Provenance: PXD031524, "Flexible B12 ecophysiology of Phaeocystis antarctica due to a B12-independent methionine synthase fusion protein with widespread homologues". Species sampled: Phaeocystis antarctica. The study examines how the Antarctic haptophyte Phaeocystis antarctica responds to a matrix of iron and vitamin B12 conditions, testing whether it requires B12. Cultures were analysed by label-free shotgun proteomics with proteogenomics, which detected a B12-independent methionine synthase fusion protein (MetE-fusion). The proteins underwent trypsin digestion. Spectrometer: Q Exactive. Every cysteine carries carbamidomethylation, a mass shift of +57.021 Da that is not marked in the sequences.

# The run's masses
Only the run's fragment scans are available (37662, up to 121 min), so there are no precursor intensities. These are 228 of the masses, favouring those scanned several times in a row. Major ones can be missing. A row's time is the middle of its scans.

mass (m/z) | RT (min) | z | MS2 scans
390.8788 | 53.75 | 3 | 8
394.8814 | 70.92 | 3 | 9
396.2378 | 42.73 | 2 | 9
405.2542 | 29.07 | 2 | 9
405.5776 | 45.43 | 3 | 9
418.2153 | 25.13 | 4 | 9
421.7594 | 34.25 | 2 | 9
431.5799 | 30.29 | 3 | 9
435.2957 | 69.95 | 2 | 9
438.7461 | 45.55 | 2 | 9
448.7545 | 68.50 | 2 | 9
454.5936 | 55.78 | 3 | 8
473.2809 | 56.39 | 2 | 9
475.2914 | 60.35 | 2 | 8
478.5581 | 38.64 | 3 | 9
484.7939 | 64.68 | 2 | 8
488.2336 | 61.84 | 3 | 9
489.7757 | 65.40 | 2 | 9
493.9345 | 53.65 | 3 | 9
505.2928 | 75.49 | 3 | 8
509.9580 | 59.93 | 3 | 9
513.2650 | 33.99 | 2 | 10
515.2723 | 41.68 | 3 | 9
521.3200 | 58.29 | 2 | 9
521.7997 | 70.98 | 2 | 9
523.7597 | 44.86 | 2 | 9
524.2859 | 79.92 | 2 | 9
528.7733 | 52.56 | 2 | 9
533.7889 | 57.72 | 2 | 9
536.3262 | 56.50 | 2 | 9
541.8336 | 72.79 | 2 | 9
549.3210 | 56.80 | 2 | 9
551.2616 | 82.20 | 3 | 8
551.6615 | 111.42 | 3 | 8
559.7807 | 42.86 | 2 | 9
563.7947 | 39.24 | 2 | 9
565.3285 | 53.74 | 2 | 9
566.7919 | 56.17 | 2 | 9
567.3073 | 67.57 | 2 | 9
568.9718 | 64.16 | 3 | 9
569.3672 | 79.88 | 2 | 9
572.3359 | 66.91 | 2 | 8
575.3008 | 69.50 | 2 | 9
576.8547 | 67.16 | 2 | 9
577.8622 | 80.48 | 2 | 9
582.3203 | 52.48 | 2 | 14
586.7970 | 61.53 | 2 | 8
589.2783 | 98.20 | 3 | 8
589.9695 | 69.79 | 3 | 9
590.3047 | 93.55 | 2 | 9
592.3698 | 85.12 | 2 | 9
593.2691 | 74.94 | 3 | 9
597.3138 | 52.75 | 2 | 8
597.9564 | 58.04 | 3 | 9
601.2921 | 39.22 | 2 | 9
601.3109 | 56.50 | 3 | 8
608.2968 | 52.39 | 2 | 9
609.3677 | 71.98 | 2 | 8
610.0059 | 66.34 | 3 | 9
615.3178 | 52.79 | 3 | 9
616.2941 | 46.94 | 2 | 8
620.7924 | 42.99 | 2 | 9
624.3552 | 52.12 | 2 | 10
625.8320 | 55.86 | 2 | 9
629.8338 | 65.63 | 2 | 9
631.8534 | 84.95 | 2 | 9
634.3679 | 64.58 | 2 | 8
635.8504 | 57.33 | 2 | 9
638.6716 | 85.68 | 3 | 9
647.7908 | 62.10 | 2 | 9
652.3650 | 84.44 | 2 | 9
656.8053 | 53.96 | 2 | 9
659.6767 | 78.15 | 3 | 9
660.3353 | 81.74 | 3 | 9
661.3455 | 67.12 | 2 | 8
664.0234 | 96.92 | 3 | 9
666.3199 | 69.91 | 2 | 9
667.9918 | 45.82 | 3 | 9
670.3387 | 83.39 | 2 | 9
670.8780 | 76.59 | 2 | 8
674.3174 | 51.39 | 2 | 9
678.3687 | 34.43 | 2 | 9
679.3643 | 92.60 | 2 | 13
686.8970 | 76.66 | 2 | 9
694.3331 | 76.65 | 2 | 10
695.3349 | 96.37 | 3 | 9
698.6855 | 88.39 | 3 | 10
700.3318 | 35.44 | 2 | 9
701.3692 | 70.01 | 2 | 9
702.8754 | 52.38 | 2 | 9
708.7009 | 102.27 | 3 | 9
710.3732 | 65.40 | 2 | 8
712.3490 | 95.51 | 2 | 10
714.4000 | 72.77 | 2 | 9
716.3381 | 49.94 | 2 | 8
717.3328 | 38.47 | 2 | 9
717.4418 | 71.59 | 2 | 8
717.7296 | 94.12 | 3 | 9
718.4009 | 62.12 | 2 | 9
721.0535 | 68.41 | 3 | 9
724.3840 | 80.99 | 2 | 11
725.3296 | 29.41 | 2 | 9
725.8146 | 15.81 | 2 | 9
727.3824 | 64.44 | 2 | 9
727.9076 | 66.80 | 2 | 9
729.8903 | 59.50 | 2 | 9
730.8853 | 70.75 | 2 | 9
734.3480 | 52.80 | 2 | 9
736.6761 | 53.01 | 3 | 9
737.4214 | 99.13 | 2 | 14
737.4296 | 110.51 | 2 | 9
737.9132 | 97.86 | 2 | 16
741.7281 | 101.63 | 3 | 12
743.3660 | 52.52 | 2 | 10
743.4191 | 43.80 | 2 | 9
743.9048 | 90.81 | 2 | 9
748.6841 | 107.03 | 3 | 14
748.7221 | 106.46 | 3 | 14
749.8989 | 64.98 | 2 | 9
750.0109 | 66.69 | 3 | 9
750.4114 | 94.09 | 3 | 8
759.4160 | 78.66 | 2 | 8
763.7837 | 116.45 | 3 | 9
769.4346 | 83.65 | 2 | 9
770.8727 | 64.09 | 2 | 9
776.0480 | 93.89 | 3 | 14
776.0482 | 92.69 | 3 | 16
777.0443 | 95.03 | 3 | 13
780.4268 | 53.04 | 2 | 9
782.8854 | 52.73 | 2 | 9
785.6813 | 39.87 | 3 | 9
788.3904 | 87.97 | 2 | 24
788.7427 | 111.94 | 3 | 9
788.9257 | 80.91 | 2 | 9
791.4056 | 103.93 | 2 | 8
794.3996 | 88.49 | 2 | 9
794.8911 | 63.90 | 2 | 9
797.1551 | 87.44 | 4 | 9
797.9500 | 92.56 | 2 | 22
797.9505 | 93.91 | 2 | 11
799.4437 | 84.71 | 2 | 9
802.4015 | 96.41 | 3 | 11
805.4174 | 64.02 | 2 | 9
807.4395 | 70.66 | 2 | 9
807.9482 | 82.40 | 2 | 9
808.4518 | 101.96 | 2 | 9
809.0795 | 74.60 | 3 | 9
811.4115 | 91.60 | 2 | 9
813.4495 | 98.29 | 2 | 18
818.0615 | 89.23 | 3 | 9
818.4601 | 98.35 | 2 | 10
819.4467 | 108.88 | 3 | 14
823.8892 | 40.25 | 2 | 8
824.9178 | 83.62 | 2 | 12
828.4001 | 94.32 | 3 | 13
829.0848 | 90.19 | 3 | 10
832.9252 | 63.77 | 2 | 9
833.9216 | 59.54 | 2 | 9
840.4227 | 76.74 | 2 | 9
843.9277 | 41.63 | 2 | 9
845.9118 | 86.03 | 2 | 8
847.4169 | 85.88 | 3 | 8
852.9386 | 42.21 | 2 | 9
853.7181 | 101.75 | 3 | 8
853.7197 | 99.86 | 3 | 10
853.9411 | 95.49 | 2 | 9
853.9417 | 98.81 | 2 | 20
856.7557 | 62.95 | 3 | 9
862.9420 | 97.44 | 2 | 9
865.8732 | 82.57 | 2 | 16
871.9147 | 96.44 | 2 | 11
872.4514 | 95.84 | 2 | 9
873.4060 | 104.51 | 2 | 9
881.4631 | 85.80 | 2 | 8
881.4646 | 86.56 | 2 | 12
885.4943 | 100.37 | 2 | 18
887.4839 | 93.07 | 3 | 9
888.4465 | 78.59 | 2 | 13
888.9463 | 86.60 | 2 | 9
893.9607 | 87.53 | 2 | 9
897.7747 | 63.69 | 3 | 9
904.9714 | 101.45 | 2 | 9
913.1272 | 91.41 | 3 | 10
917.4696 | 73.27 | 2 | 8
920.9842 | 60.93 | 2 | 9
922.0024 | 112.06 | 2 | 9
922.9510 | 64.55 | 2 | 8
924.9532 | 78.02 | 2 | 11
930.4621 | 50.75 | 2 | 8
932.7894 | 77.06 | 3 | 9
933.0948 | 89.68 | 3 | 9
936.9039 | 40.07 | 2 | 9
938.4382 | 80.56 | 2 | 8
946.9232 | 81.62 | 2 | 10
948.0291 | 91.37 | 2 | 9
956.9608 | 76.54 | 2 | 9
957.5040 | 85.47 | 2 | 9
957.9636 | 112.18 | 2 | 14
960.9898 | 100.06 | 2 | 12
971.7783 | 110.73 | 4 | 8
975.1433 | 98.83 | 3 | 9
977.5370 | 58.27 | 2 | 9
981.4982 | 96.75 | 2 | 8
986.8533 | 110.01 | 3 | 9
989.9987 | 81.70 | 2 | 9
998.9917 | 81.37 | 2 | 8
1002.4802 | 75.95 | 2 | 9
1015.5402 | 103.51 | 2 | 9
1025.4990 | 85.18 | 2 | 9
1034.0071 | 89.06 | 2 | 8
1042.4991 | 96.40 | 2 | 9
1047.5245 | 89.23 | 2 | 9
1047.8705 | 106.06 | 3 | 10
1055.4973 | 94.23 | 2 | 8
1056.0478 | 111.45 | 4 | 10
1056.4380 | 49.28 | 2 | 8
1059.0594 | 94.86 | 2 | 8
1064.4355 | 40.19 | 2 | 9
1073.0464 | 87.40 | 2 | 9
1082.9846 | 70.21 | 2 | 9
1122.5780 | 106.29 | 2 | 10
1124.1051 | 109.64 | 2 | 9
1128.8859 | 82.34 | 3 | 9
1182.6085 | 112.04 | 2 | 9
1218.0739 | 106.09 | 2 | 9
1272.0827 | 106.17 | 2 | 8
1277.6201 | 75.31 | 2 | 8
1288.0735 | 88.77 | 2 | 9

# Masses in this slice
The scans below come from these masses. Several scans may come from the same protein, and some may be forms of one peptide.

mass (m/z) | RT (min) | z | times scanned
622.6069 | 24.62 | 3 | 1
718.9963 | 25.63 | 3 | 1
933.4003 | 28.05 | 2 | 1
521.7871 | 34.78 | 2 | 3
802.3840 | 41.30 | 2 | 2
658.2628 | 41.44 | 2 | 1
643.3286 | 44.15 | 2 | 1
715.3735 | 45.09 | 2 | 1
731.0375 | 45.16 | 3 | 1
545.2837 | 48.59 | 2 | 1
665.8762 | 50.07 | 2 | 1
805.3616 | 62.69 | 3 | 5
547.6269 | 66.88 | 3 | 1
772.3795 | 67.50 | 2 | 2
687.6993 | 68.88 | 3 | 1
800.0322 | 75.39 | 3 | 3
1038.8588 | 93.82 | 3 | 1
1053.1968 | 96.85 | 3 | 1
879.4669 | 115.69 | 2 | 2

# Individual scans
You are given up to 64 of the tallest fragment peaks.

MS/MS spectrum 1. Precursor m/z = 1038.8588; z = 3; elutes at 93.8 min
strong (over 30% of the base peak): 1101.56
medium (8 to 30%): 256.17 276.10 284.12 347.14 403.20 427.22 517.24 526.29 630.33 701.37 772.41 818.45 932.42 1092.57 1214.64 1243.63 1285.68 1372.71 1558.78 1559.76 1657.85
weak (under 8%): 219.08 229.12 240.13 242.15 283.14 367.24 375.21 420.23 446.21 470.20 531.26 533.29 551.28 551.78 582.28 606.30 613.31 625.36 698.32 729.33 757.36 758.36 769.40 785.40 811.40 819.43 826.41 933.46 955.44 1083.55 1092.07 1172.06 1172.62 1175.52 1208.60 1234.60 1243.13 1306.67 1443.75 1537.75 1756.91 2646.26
Sequences that fit: {"ALAM(ox)QVAACPTVEVVDASAIPADWVEKEK": "99%"}
Peak labels: [(219.08, "int AM(ox)"), (229.12, "int VE"), (242.15, "int VAA"), (256.17, "b3+"), (276.10, "int M(ox)Q"), (284.12, "int PAD"), (347.14, "int AM(ox)Q"), (375.21, "a4+"), (403.20, "b4+"), (427.22, "int PTVE"), (446.21, "int AM(ox)QV"), (470.20, "int PADW"), (526.29, "int PTVEV"), (531.26, "b5+"), (533.29, "y4+"), (551.28, "y9++"), (551.78, "y9++ isotope"), (613.31, "b6-NH3+"), (625.36, "int PTVEVV"), (630.33, "b6+"), (698.32, "int PADWVE"), (701.37, "b7+"), (772.41, "b8+"), (818.45, "y6+"), (933.46, "y7+"), (1083.55, "y9-H2O+"), (1092.07, "y20++"), (1092.57, "y20++ isotope"), (1101.56, "y9+"), (1214.64, "y10+"), (1234.60, "y23-NH3++"), (1243.13, "y23++"), (1243.63, "y23++ isotope"), (1285.68, "y11+"), (1372.71, "y12+"), (1443.75, "y13+"), (1558.78, "y14+"), (1657.85, "y15+"), (1756.91, "y16+")]

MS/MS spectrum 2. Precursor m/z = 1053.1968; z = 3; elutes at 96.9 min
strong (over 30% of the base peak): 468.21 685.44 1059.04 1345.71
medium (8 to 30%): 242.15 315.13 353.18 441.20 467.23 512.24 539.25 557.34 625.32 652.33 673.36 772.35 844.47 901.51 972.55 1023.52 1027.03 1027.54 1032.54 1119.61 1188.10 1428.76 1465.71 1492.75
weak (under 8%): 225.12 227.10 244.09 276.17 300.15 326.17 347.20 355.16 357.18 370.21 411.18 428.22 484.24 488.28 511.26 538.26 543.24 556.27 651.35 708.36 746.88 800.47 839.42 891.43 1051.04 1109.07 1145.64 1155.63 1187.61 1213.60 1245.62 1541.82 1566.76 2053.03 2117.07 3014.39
Sequences that fit: no reliable match

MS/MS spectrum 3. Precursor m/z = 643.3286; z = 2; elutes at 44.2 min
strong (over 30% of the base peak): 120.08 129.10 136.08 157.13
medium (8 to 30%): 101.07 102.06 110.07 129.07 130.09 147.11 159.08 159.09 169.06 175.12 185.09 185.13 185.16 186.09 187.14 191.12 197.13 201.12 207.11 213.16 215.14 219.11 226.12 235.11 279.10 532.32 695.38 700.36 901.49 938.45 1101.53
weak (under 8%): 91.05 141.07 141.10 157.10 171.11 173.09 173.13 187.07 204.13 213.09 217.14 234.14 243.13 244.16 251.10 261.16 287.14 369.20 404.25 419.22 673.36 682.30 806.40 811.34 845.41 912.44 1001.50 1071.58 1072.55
Sequences that fit: {"AIYDQYGASGLK": "99%"}
Peak labels: [(101.07, "immonium Q"), (129.10, "y1-H2O+"), (130.09, "y1-NH3+"), (136.08, "immonium Y"), (147.11, "y1+"), (157.13, "a2+"), (185.13, "b2+"), (404.25, "y4+"), (532.32, "y6+"), (695.38, "y7+"), (806.40, "y8-NH3+"), (938.45, "y9+"), (1101.53, "y10+")]

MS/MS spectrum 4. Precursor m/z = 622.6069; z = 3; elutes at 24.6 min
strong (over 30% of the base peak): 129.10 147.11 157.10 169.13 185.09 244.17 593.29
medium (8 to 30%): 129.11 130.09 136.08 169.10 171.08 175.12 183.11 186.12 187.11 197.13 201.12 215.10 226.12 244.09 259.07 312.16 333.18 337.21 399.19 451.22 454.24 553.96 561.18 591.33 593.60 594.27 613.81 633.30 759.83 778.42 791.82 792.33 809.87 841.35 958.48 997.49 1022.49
Sequences that fit: {"SPVDSDQDS(fo)EGKLM(ox)ADK": "80%", "something unlisted": "20%"}
Peak labels: [(129.10, "y1-H2O+"), (130.09, "y1-NH3+"), (147.11, "y1+"), (157.10, "a2+"), (169.13, "int PV-CO"), (185.09, "b2+"), (186.12, "int GK"), (187.11, "int VD-CO"), (197.13, "int PV"), (215.10, "int VD"), (244.09, "int DQ"), (333.18, "y3+"), (399.19, "b4+"), (454.24, "y8++"), (593.29, "y5+"), (593.60, "y16+++"), (633.30, "y11++"), (759.83, "y14-CH4SO++"), (778.42, "y7+"), (791.82, "y14++"), (841.35, "y15++"), (958.48, "y9-CH4SO+"), (1022.49, "y9+")]

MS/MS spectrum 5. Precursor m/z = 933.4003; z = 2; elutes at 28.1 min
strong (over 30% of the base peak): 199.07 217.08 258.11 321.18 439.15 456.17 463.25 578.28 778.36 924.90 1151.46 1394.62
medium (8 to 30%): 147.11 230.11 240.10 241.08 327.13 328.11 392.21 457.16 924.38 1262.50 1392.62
Sequences that fit: {"QESELQDEEAEDAASSK": "99%"}
Peak labels: [(147.11, "y1+"), (199.07, "int ES-H2O"), (217.08, "int ES"), (230.11, "a2+"), (240.10, "b2-H2O+"), (241.08, "b2-NH3+"), (258.11, "b2+"), (321.18, "y3+"), (327.13, "b3-H2O+"), (328.11, "b3-NH3+"), (392.21, "y4+"), (456.17, "b4-H2O+"), (457.16, "b4-NH3+"), (463.25, "y5+"), (578.28, "y6+"), (778.36, "y8+"), (924.38, "precursor-H2O++"), (1151.46, "y11+"), (1262.50, "y12-NH3+"), (1392.62, "y13+")]

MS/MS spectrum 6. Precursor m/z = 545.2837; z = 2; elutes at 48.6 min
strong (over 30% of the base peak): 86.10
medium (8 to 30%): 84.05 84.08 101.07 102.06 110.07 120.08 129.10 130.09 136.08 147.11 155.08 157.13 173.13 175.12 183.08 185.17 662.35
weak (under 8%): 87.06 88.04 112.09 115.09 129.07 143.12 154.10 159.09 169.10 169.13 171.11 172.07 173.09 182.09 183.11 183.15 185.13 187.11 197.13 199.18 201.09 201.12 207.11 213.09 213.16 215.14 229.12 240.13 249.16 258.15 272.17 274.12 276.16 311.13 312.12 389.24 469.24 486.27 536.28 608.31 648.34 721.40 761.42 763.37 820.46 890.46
Sequences that fit: {"QAEVSWLEK": "99%"}
Peak labels: [(84.05, "immonium E-H2O"), (84.08, "immonium K-NH3"), (86.10, "immonium L/I"), (101.07, "a1+"), (102.06, "immonium E"), (129.10, "y1-H2O+"), (130.09, "y1-NH3+"), (147.11, "y1+"), (159.09, "immonium W"), (182.09, "b2-H2O+"), (183.08, "b2-NH3+"), (258.15, "y2-H2O+"), (276.16, "y2+"), (311.13, "b3-H2O+"), (312.12, "b3-NH3+"), (389.24, "y3+"), (486.27, "int VSWL"), (536.28, "precursor-H2O++"), (662.35, "y5+"), (761.42, "y6+"), (890.46, "y7+")]

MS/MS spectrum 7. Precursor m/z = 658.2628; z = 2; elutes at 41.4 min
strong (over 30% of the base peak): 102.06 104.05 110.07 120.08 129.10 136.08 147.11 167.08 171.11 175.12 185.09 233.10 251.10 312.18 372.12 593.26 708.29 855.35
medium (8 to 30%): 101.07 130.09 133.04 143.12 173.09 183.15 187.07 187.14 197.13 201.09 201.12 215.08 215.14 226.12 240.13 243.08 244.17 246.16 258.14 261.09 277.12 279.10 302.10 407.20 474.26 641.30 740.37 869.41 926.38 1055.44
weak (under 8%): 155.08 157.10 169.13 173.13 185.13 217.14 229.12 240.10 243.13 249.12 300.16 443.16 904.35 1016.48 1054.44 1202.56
Sequences that fit: {"EMEAFDGEMEK": "99%"}
Peak labels: [(102.06, "a1+"), (104.05, "immonium M"), (120.08, "immonium F"), (129.10, "y1-H2O+"), (130.09, "y1-NH3+"), (147.11, "y1+"), (233.10, "a2+"), (243.08, "b2-H2O+"), (258.14, "y2-H2O+"), (261.09, "b2+"), (302.10, "int DGE"), (372.12, "b3-H2O+"), (407.20, "y3+"), (443.16, "b4-H2O+"), (593.26, "y5+"), (708.29, "y6+"), (855.35, "y7+"), (926.38, "y8+"), (1055.44, "y9+")]

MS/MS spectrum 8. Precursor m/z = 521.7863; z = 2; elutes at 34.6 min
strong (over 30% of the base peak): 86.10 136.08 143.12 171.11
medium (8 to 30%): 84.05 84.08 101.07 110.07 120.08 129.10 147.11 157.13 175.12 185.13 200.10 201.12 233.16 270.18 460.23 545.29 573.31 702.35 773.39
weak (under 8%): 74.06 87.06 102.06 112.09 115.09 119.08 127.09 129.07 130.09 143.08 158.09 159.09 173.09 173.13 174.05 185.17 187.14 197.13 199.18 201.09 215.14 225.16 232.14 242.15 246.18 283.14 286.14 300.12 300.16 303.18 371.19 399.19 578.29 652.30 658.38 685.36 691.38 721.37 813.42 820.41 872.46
Sequences that fit: {"GLVAEINNGR": "99%"}
Peak labels: [(84.05, "immonium E-H2O"), (86.10, "immonium L/I"), (87.06, "immonium N"), (102.06, "immonium E"), (112.09, "immonium R-NH3"), (143.12, "a2+"), (158.09, "y1-NH3+"), (171.11, "b2+"), (173.09, "int AE-CO"), (175.12, "y1+"), (201.09, "int AE"), (232.14, "y2+"), (270.18, "b3+"), (300.16, "int VAE"), (460.23, "y4+"), (573.31, "y5+"), (702.35, "y6+"), (773.39, "y7+"), (872.46, "y8+")]

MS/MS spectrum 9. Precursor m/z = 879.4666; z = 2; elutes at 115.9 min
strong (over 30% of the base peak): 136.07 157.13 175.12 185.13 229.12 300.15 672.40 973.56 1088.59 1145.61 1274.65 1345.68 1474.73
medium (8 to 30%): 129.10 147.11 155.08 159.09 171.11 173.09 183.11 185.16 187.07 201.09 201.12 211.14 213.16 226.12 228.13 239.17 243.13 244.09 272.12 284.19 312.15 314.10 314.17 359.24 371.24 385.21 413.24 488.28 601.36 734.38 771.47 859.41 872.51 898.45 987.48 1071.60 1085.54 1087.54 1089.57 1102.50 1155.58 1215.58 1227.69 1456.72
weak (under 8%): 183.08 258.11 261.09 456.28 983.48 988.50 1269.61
Sequences that fit: {"ALVEAEGDTTVALEALR": "99%"}
Peak labels: [(157.13, "a2+"), (171.11, "int VA"), (173.09, "int EA-CO"), (175.12, "y1+"), (183.08, "int EA-H2O"), (183.11, "int TV-H2O"), (185.13, "b2+"), (185.16, "int LV-CO"), (187.07, "int EG"), (201.09, "int EA"), (201.12, "int TV"), (213.16, "int LV"), (229.12, "int VE"), (243.13, "int LE"), (258.11, "int AEG"), (284.19, "b3+"), (300.15, "int VEA"), (314.17, "int ALE"), (359.24, "y3+"), (385.21, "int ALEA"), (413.24, "b4+"), (488.28, "y4+"), (601.36, "y5+"), (672.40, "y6+"), (771.47, "y7+"), (872.51, "y8+"), (973.56, "y9+"), (1088.59, "y10+"), (1145.61, "y11+"), (1274.65, "y12+"), (1345.68, "y13+"), (1456.72, "y14-H2O+"), (1474.73, "y14+")]

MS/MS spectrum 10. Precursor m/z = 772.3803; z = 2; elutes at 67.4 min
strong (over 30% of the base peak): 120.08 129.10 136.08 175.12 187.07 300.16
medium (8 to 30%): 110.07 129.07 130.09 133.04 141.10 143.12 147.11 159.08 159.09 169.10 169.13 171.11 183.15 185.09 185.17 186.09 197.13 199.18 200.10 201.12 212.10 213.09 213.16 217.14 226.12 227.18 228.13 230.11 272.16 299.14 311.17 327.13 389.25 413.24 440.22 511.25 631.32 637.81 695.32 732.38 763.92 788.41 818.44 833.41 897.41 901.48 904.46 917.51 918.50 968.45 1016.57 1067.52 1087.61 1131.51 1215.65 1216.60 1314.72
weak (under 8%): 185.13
Sequences that fit: {"DALLYATTPEM(ox)FR": "99%"}
Peak labels: [(120.08, "immonium F"), (136.08, "immonium Y"), (159.08, "a2+"), (175.12, "y1+"), (187.07, "b2+"), (272.16, "a3+"), (300.16, "b3+"), (413.24, "b4+"), (631.32, "y5-CH4SO+"), (695.32, "y5+"), (833.41, "y7-CH4SO+"), (897.41, "y7+"), (968.45, "y8+"), (1067.52, "y9-CH4SO+"), (1131.51, "y9+")]

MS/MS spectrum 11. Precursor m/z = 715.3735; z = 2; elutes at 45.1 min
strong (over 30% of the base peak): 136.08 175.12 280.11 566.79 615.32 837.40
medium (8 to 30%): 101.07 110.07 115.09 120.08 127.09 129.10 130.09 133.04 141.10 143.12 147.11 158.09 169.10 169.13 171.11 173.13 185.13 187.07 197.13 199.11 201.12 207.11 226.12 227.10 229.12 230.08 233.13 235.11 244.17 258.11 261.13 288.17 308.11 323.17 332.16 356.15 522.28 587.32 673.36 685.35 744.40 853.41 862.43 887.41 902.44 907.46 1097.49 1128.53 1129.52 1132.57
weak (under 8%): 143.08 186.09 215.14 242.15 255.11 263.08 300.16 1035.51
Sequences that fit: {"LSPPQYAGEIQAR": "90%"}
Peak labels: [(101.07, "immonium Q"), (136.08, "immonium Y"), (158.09, "y1-NH3+"), (173.13, "a2+"), (175.12, "y1+"), (201.12, "b2+"), (258.11, "int AGE"), (300.16, "int GEI"), (323.17, "int PPQ"), (566.79, "y10++"), (615.32, "y11++"), (673.36, "y6+"), (744.40, "y7+"), (907.46, "y8+"), (1132.57, "y10+")]

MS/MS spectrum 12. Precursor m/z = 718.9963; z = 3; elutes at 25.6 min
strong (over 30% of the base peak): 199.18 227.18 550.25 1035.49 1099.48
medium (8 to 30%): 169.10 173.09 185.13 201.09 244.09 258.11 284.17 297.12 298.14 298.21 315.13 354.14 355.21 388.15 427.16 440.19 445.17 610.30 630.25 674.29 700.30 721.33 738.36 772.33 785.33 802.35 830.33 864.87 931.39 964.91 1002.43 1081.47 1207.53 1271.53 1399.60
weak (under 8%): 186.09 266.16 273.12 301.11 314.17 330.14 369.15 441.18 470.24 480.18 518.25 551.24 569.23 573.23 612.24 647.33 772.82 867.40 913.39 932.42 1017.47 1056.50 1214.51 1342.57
Sequences that fit: {"ILAEGGAGSGAGDPAEQGM(ox)DAHK": "99%"}
Peak labels: [(169.10, "int PA"), (173.09, "int AE-CO"), (185.13, "int LA"), (186.09, "int QG"), (199.18, "a2+"), (201.09, "int AE"), (227.18, "b2+"), (244.09, "int EGG"), (258.11, "int EQ"), (266.16, "y2-H2O+"), (273.12, "int GAGS"), (284.17, "y2+"), (297.12, "int EQG-H2O"), (298.14, "int PAE"), (298.21, "b3+"), (301.11, "int GAGD"), (314.17, "int LAE"), (315.13, "int EQG"), (355.21, "y3+"), (470.24, "y4+"), (518.25, "y10-CH4SO++"), (550.25, "y10++"), (610.30, "y6-CH4SO+"), (674.29, "y6+"), (700.30, "y14++"), (738.36, "y7-CH4SO+"), (772.33, "y16++"), (785.33, "y7-NH3+"), (802.35, "y7+"), (864.87, "y19++"), (867.40, "y8-CH4SO+"), (931.39, "y8+"), (964.91, "y21++"), (1002.43, "y9+"), (1035.49, "y10-CH4SO+"), (1056.50, "b13+"), (1081.47, "y10-H2O+"), (1099.48, "y10+"), (1207.53, "y12-CH4SO+"), (1214.51, "y11+"), (1271.53, "y12+"), (1342.57, "y13+"), (1399.60, "y14+")]

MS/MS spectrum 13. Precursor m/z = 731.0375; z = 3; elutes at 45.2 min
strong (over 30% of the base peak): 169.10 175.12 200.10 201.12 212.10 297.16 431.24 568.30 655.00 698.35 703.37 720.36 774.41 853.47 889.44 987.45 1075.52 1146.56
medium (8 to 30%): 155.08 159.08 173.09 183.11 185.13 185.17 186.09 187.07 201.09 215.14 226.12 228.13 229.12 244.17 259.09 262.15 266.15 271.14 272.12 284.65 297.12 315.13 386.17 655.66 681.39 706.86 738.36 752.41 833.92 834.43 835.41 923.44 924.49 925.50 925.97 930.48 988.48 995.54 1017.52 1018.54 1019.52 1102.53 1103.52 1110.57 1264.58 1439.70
Sequences that fit: {"EVPAQGGLGGGSADAATALHAANR": "99%"}
Peak labels: [(175.12, "y1+"), (201.12, "a2+"), (228.13, "int GGL"), (229.12, "b2+"), (284.65, "y5++"), (297.16, "int PAQ"), (431.24, "y4+"), (568.30, "y5+"), (655.00, "y22+++"), (681.39, "y6+"), (720.36, "y16++"), (752.41, "y7+"), (833.92, "y19++"), (834.43, "y19++ isotope"), (853.47, "y8+"), (889.44, "y20-NH3++"), (924.49, "y9+"), (995.54, "y10+"), (1110.57, "y11+"), (1439.70, "b17+")]

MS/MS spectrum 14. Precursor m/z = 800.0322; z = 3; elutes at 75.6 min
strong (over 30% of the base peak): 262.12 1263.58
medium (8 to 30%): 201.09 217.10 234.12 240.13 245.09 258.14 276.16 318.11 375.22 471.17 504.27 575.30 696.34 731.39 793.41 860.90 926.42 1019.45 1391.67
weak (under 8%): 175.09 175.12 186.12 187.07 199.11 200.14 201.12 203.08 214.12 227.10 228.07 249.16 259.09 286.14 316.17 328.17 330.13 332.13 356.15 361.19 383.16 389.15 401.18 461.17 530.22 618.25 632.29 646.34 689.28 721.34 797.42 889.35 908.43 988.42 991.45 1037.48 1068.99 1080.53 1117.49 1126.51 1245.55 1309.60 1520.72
Sequences that fit: {"FNVGEMAEEKPEEDFAAEVEK": "99%"}
Peak labels: [(186.12, "int NV-CO"), (187.07, "int GE"), (199.11, "int PE-CO"), (201.09, "int AE"), (203.08, "int MA"), (214.12, "int NV"), (227.10, "int PE"), (234.12, "a2+"), (245.09, "b2-NH3+"), (258.14, "y2-H2O+"), (259.09, "int EE"), (262.12, "b2+"), (276.16, "y2+"), (286.14, "int VGE"), (318.11, "int GEM"), (330.13, "int AEE"), (332.13, "int EMA"), (356.15, "int PEE"), (361.19, "b3+"), (375.22, "y3+"), (389.15, "int GEMA"), (401.18, "b4-NH3+"), (461.17, "int EMAE"), (471.17, "int PEED"), (504.27, "y4+"), (530.22, "b5-NH3+"), (575.30, "y5+"), (618.25, "int PEEDF"), (632.29, "y11++"), (646.34, "y6+"), (689.28, "int PEEDFA"), (696.34, "y12++"), (793.41, "y7+"), (860.90, "y15++"), (908.43, "y8+"), (926.42, "y16++"), (1019.45, "y18++"), (1037.48, "y9+"), (1068.99, "y19++"), (1117.49, "b10-H2O+"), (1245.55, "y11-H2O+"), (1263.58, "y11+"), (1391.67, "y12+"), (1520.72, "y13+")]

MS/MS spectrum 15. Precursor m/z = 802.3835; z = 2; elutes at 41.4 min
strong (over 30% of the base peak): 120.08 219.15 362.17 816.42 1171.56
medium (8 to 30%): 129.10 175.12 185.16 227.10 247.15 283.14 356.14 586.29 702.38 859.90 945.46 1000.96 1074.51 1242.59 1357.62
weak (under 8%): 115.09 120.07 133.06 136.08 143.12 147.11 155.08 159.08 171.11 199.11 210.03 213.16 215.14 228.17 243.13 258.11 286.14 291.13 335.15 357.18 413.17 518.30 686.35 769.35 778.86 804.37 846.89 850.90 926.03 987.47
Sequences that fit: {"FVDAPEEGGPSTLER": "99%"}
Peak labels: [(120.08, "immonium F"), (155.08, "int GP"), (175.12, "y1+"), (199.11, "int PE-CO"), (215.14, "int TL"), (219.15, "a2+"), (227.10, "int PE"), (243.13, "int LE"), (247.15, "b2+"), (286.14, "int VDA"), (356.14, "int PEE"), (362.17, "b3+"), (413.17, "int DAPE"), (518.30, "y4+"), (586.29, "y11++"), (702.38, "y6+"), (816.42, "y8+"), (945.46, "y9+"), (1074.51, "y10+"), (1171.56, "y11+"), (1242.59, "y12+"), (1357.62, "y13+")]

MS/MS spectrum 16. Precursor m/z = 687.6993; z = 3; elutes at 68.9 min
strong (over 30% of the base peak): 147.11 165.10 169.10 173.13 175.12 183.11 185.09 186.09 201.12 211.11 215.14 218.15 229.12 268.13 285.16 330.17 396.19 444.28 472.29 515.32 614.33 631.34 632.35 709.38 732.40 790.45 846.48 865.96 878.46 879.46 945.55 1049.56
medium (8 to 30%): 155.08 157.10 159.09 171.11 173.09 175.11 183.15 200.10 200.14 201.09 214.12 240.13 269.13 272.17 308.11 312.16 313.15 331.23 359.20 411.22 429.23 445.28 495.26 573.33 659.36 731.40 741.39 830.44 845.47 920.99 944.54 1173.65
Sequences that fit: {"TTQAELTAEQDKLEATLAK": "90%"}
Peak labels: [(147.11, "y1+"), (175.11, "a2+"), (185.09, "b2-H2O+"), (200.14, "y2-H2O+"), (201.12, "y2-NH3+"), (218.15, "y2+"), (313.15, "b3-H2O+"), (331.23, "y3+"), (614.33, "y11-H2O++"), (709.38, "y13++"), (830.44, "y15++"), (865.96, "y16++"), (920.99, "y17-H2O++")]

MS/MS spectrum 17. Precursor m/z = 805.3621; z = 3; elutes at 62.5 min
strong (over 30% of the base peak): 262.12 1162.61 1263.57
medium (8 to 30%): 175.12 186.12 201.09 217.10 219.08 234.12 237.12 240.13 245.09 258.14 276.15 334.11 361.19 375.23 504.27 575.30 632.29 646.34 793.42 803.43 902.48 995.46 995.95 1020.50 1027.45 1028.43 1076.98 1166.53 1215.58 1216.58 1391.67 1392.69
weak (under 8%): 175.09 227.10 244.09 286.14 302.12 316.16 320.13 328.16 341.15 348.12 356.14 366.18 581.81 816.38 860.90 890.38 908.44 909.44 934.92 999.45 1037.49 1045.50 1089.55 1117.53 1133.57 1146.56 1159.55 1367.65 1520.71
Compared with scan 14, the neutral mass is about 15.99 Da heavier. Shared peaks include scan 14's y7+, y8+, y9+, y11+, y11++, y12+, y13+ and y15++. Moved by the same mass, divided by the ion's charge: that scan's y18++ to 1027.45, y19++ to 1076.98.
Sequences that fit: {"FNVGEM(ox)AEEKPEEDFAAEVEK": "99%"}
Peak labels: [(201.09, "int AE"), (219.08, "int M(ox)A"), (227.10, "int PE"), (234.12, "a2+"), (245.09, "b2-NH3+"), (258.14, "y2-H2O+"), (262.12, "b2+"), (276.15, "y2+"), (286.14, "int VGE"), (334.11, "int GEM(ox)"), (348.12, "int EM(ox)A"), (356.14, "int PEE"), (361.19, "b3+"), (375.23, "y3+"), (504.27, "y4+"), (575.30, "y5+"), (632.29, "y11++"), (646.34, "y6+"), (793.42, "y7+"), (816.38, "y14-H2O++"), (860.90, "y15++"), (908.44, "y8+"), (995.46, "y18-CH4SO++"), (1027.45, "y18++"), (1037.49, "y9+"), (1076.98, "y19++"), (1166.53, "y10+"), (1263.57, "y11+"), (1391.67, "y12+"), (1520.71, "y13+")]

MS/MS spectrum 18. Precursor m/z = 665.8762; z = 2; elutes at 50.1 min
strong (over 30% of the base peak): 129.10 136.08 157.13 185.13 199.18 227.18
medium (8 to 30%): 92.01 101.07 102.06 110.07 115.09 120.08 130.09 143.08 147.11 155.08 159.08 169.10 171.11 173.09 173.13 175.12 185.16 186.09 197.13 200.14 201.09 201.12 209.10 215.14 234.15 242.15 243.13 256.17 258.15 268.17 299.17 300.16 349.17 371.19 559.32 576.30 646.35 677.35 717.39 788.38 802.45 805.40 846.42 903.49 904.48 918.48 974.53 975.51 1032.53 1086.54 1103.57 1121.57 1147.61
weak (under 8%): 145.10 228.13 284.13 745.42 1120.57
Sequences that fit: {"ALTAATGSVAELAR": "90%"}
Peak labels: [(102.06, "immonium E"), (157.13, "a2+"), (175.12, "y1+"), (185.13, "b2+"), (258.15, "int SVA"), (268.17, "b3-H2O+"), (300.16, "int VAE"), (559.32, "y5+"), (745.42, "y7+"), (802.45, "y8+"), (903.49, "y9+"), (974.53, "y10+")]
Probably mixed in: LIANLQTNIDSK, charge 2, m/z 665.37; its peaks: y1+ 147.11, b2+ 227.18, y2+ 234.15, y3+ 349.17, y5+ 576.30, y6+ 677.35, y7+ 805.40, y9+ 1032.53, y10+ 1103.57

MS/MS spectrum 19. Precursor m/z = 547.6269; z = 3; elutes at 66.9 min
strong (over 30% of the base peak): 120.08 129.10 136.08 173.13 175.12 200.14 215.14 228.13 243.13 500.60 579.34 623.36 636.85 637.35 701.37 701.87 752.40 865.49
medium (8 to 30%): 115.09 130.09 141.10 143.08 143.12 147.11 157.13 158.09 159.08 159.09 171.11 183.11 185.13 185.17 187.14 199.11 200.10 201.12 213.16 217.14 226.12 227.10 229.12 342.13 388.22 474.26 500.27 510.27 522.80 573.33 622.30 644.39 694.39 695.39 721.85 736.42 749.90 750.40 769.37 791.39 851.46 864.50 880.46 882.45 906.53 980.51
Sequences that fit: {"AAPEDLATIEEGLRR": "99%"}
Peak labels: [(115.09, "a2+"), (143.08, "b2+"), (158.09, "y1-NH3+"), (175.12, "y1+"), (500.27, "y13+++"), (500.60, "y13+++ isotope"), (522.80, "y9++"), (579.34, "y10++"), (636.85, "y11++"), (637.35, "y11++ isotope"), (701.37, "y12++"), (701.87, "y12++ isotope"), (749.90, "y13++"), (750.40, "y13++ isotope"), (769.37, "b8+"), (882.45, "b9+")]

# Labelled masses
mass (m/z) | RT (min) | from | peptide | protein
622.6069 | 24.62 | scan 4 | SPVDSDQDS(fo)EGKLM(ox)ADK (uncertain) | Calmodulin (A0A7S0H9Z9), if the peptide is right
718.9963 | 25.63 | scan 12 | ILAEGGAGSGAGDPAEQGM(ox)DAHK | Uncharacterized protein (A0A7S0EJT5)
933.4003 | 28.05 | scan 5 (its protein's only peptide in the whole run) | QESELQDEEAEDAASSK | UDP-galactose transporter (A0A7S0EIZ6) (rests on one peptide)
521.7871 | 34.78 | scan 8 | GLVAEINNGR | a variant or close relative of Chlorophyll a-b binding protein, chloroplastic (A0A7S0I1P5)
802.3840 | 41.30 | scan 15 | FVDAPEEGGPSTLER | Calmodulin (A0A7S0H9Z9)
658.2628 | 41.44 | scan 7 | EMEAFDGEMEK | Homoserine dehydrogenase (A0A7S0HGW6)
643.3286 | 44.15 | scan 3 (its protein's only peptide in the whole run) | AIYDQYGASGLK | J domain-containing protein (A0A7S0DVI6) (rests on one peptide)
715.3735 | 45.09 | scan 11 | LSPPQYAGEIQAR | Uncharacterized protein (A0A7S0EJT5)
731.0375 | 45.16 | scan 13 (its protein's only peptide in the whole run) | EVPAQGGLGGGSADAATALHAANR | 4-(cytidine 5'-diphospho)-2-C-methyl-D-erythritol kinase (A0A7S0NG37) (rests on one peptide)
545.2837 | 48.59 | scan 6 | QAEVSWLEK | Uncharacterized protein (A0A7S0EJT5)
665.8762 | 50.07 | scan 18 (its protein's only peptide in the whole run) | ALTAATGSVAELAR | SAM domain-containing protein (A0A7S0F441) (rests on one peptide)
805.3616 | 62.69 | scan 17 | FNVGEM(ox)AEEKPEEDFAAEVEK | Elongation factor Ts (A0A7S0EL87)
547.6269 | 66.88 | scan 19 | AAPEDLATIEEGLRR | SEC63 domain-containing protein (A0A7S0ES92)
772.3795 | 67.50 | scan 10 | DALLYATTPEM(ox)FR | Histidinol-phosphatase (A0A7S0E9V4)
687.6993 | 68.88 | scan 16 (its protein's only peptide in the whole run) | TTQAELTAEQDKLEATLAK | Uncharacterized protein (A0A7S0HX69) (rests on one peptide)
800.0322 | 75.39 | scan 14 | FNVGEMAEEKPEEDFAAEVEK | Elongation factor Ts (A0A7S0EL87)
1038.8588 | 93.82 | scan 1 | ALAM(ox)QVAACPTVEVVDASAIPADWVEKEK | Elongation factor Ts (A0A7S0EL87)
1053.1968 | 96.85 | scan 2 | unknown | -
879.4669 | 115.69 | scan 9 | ALVEAEGDTTVALEALR | Elongation factor Ts (A0A7S0EL87)

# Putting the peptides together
- Scans 1, 9, 14 and 17: 3 peptides of Elongation factor Ts (PANT1444_LOCUS9675, A0A7S0EL87). These scans cover residues 76-92, 147-175 and 245-265 of its 270 residues.
- Scans 6, 11 and 12: 3 peptides of Uncharacterized protein (PANT1444_LOCUS9514, A0A7S0EJT5). These scans cover residues 127-135, 514-536 and 704-716 of its 1312 residues.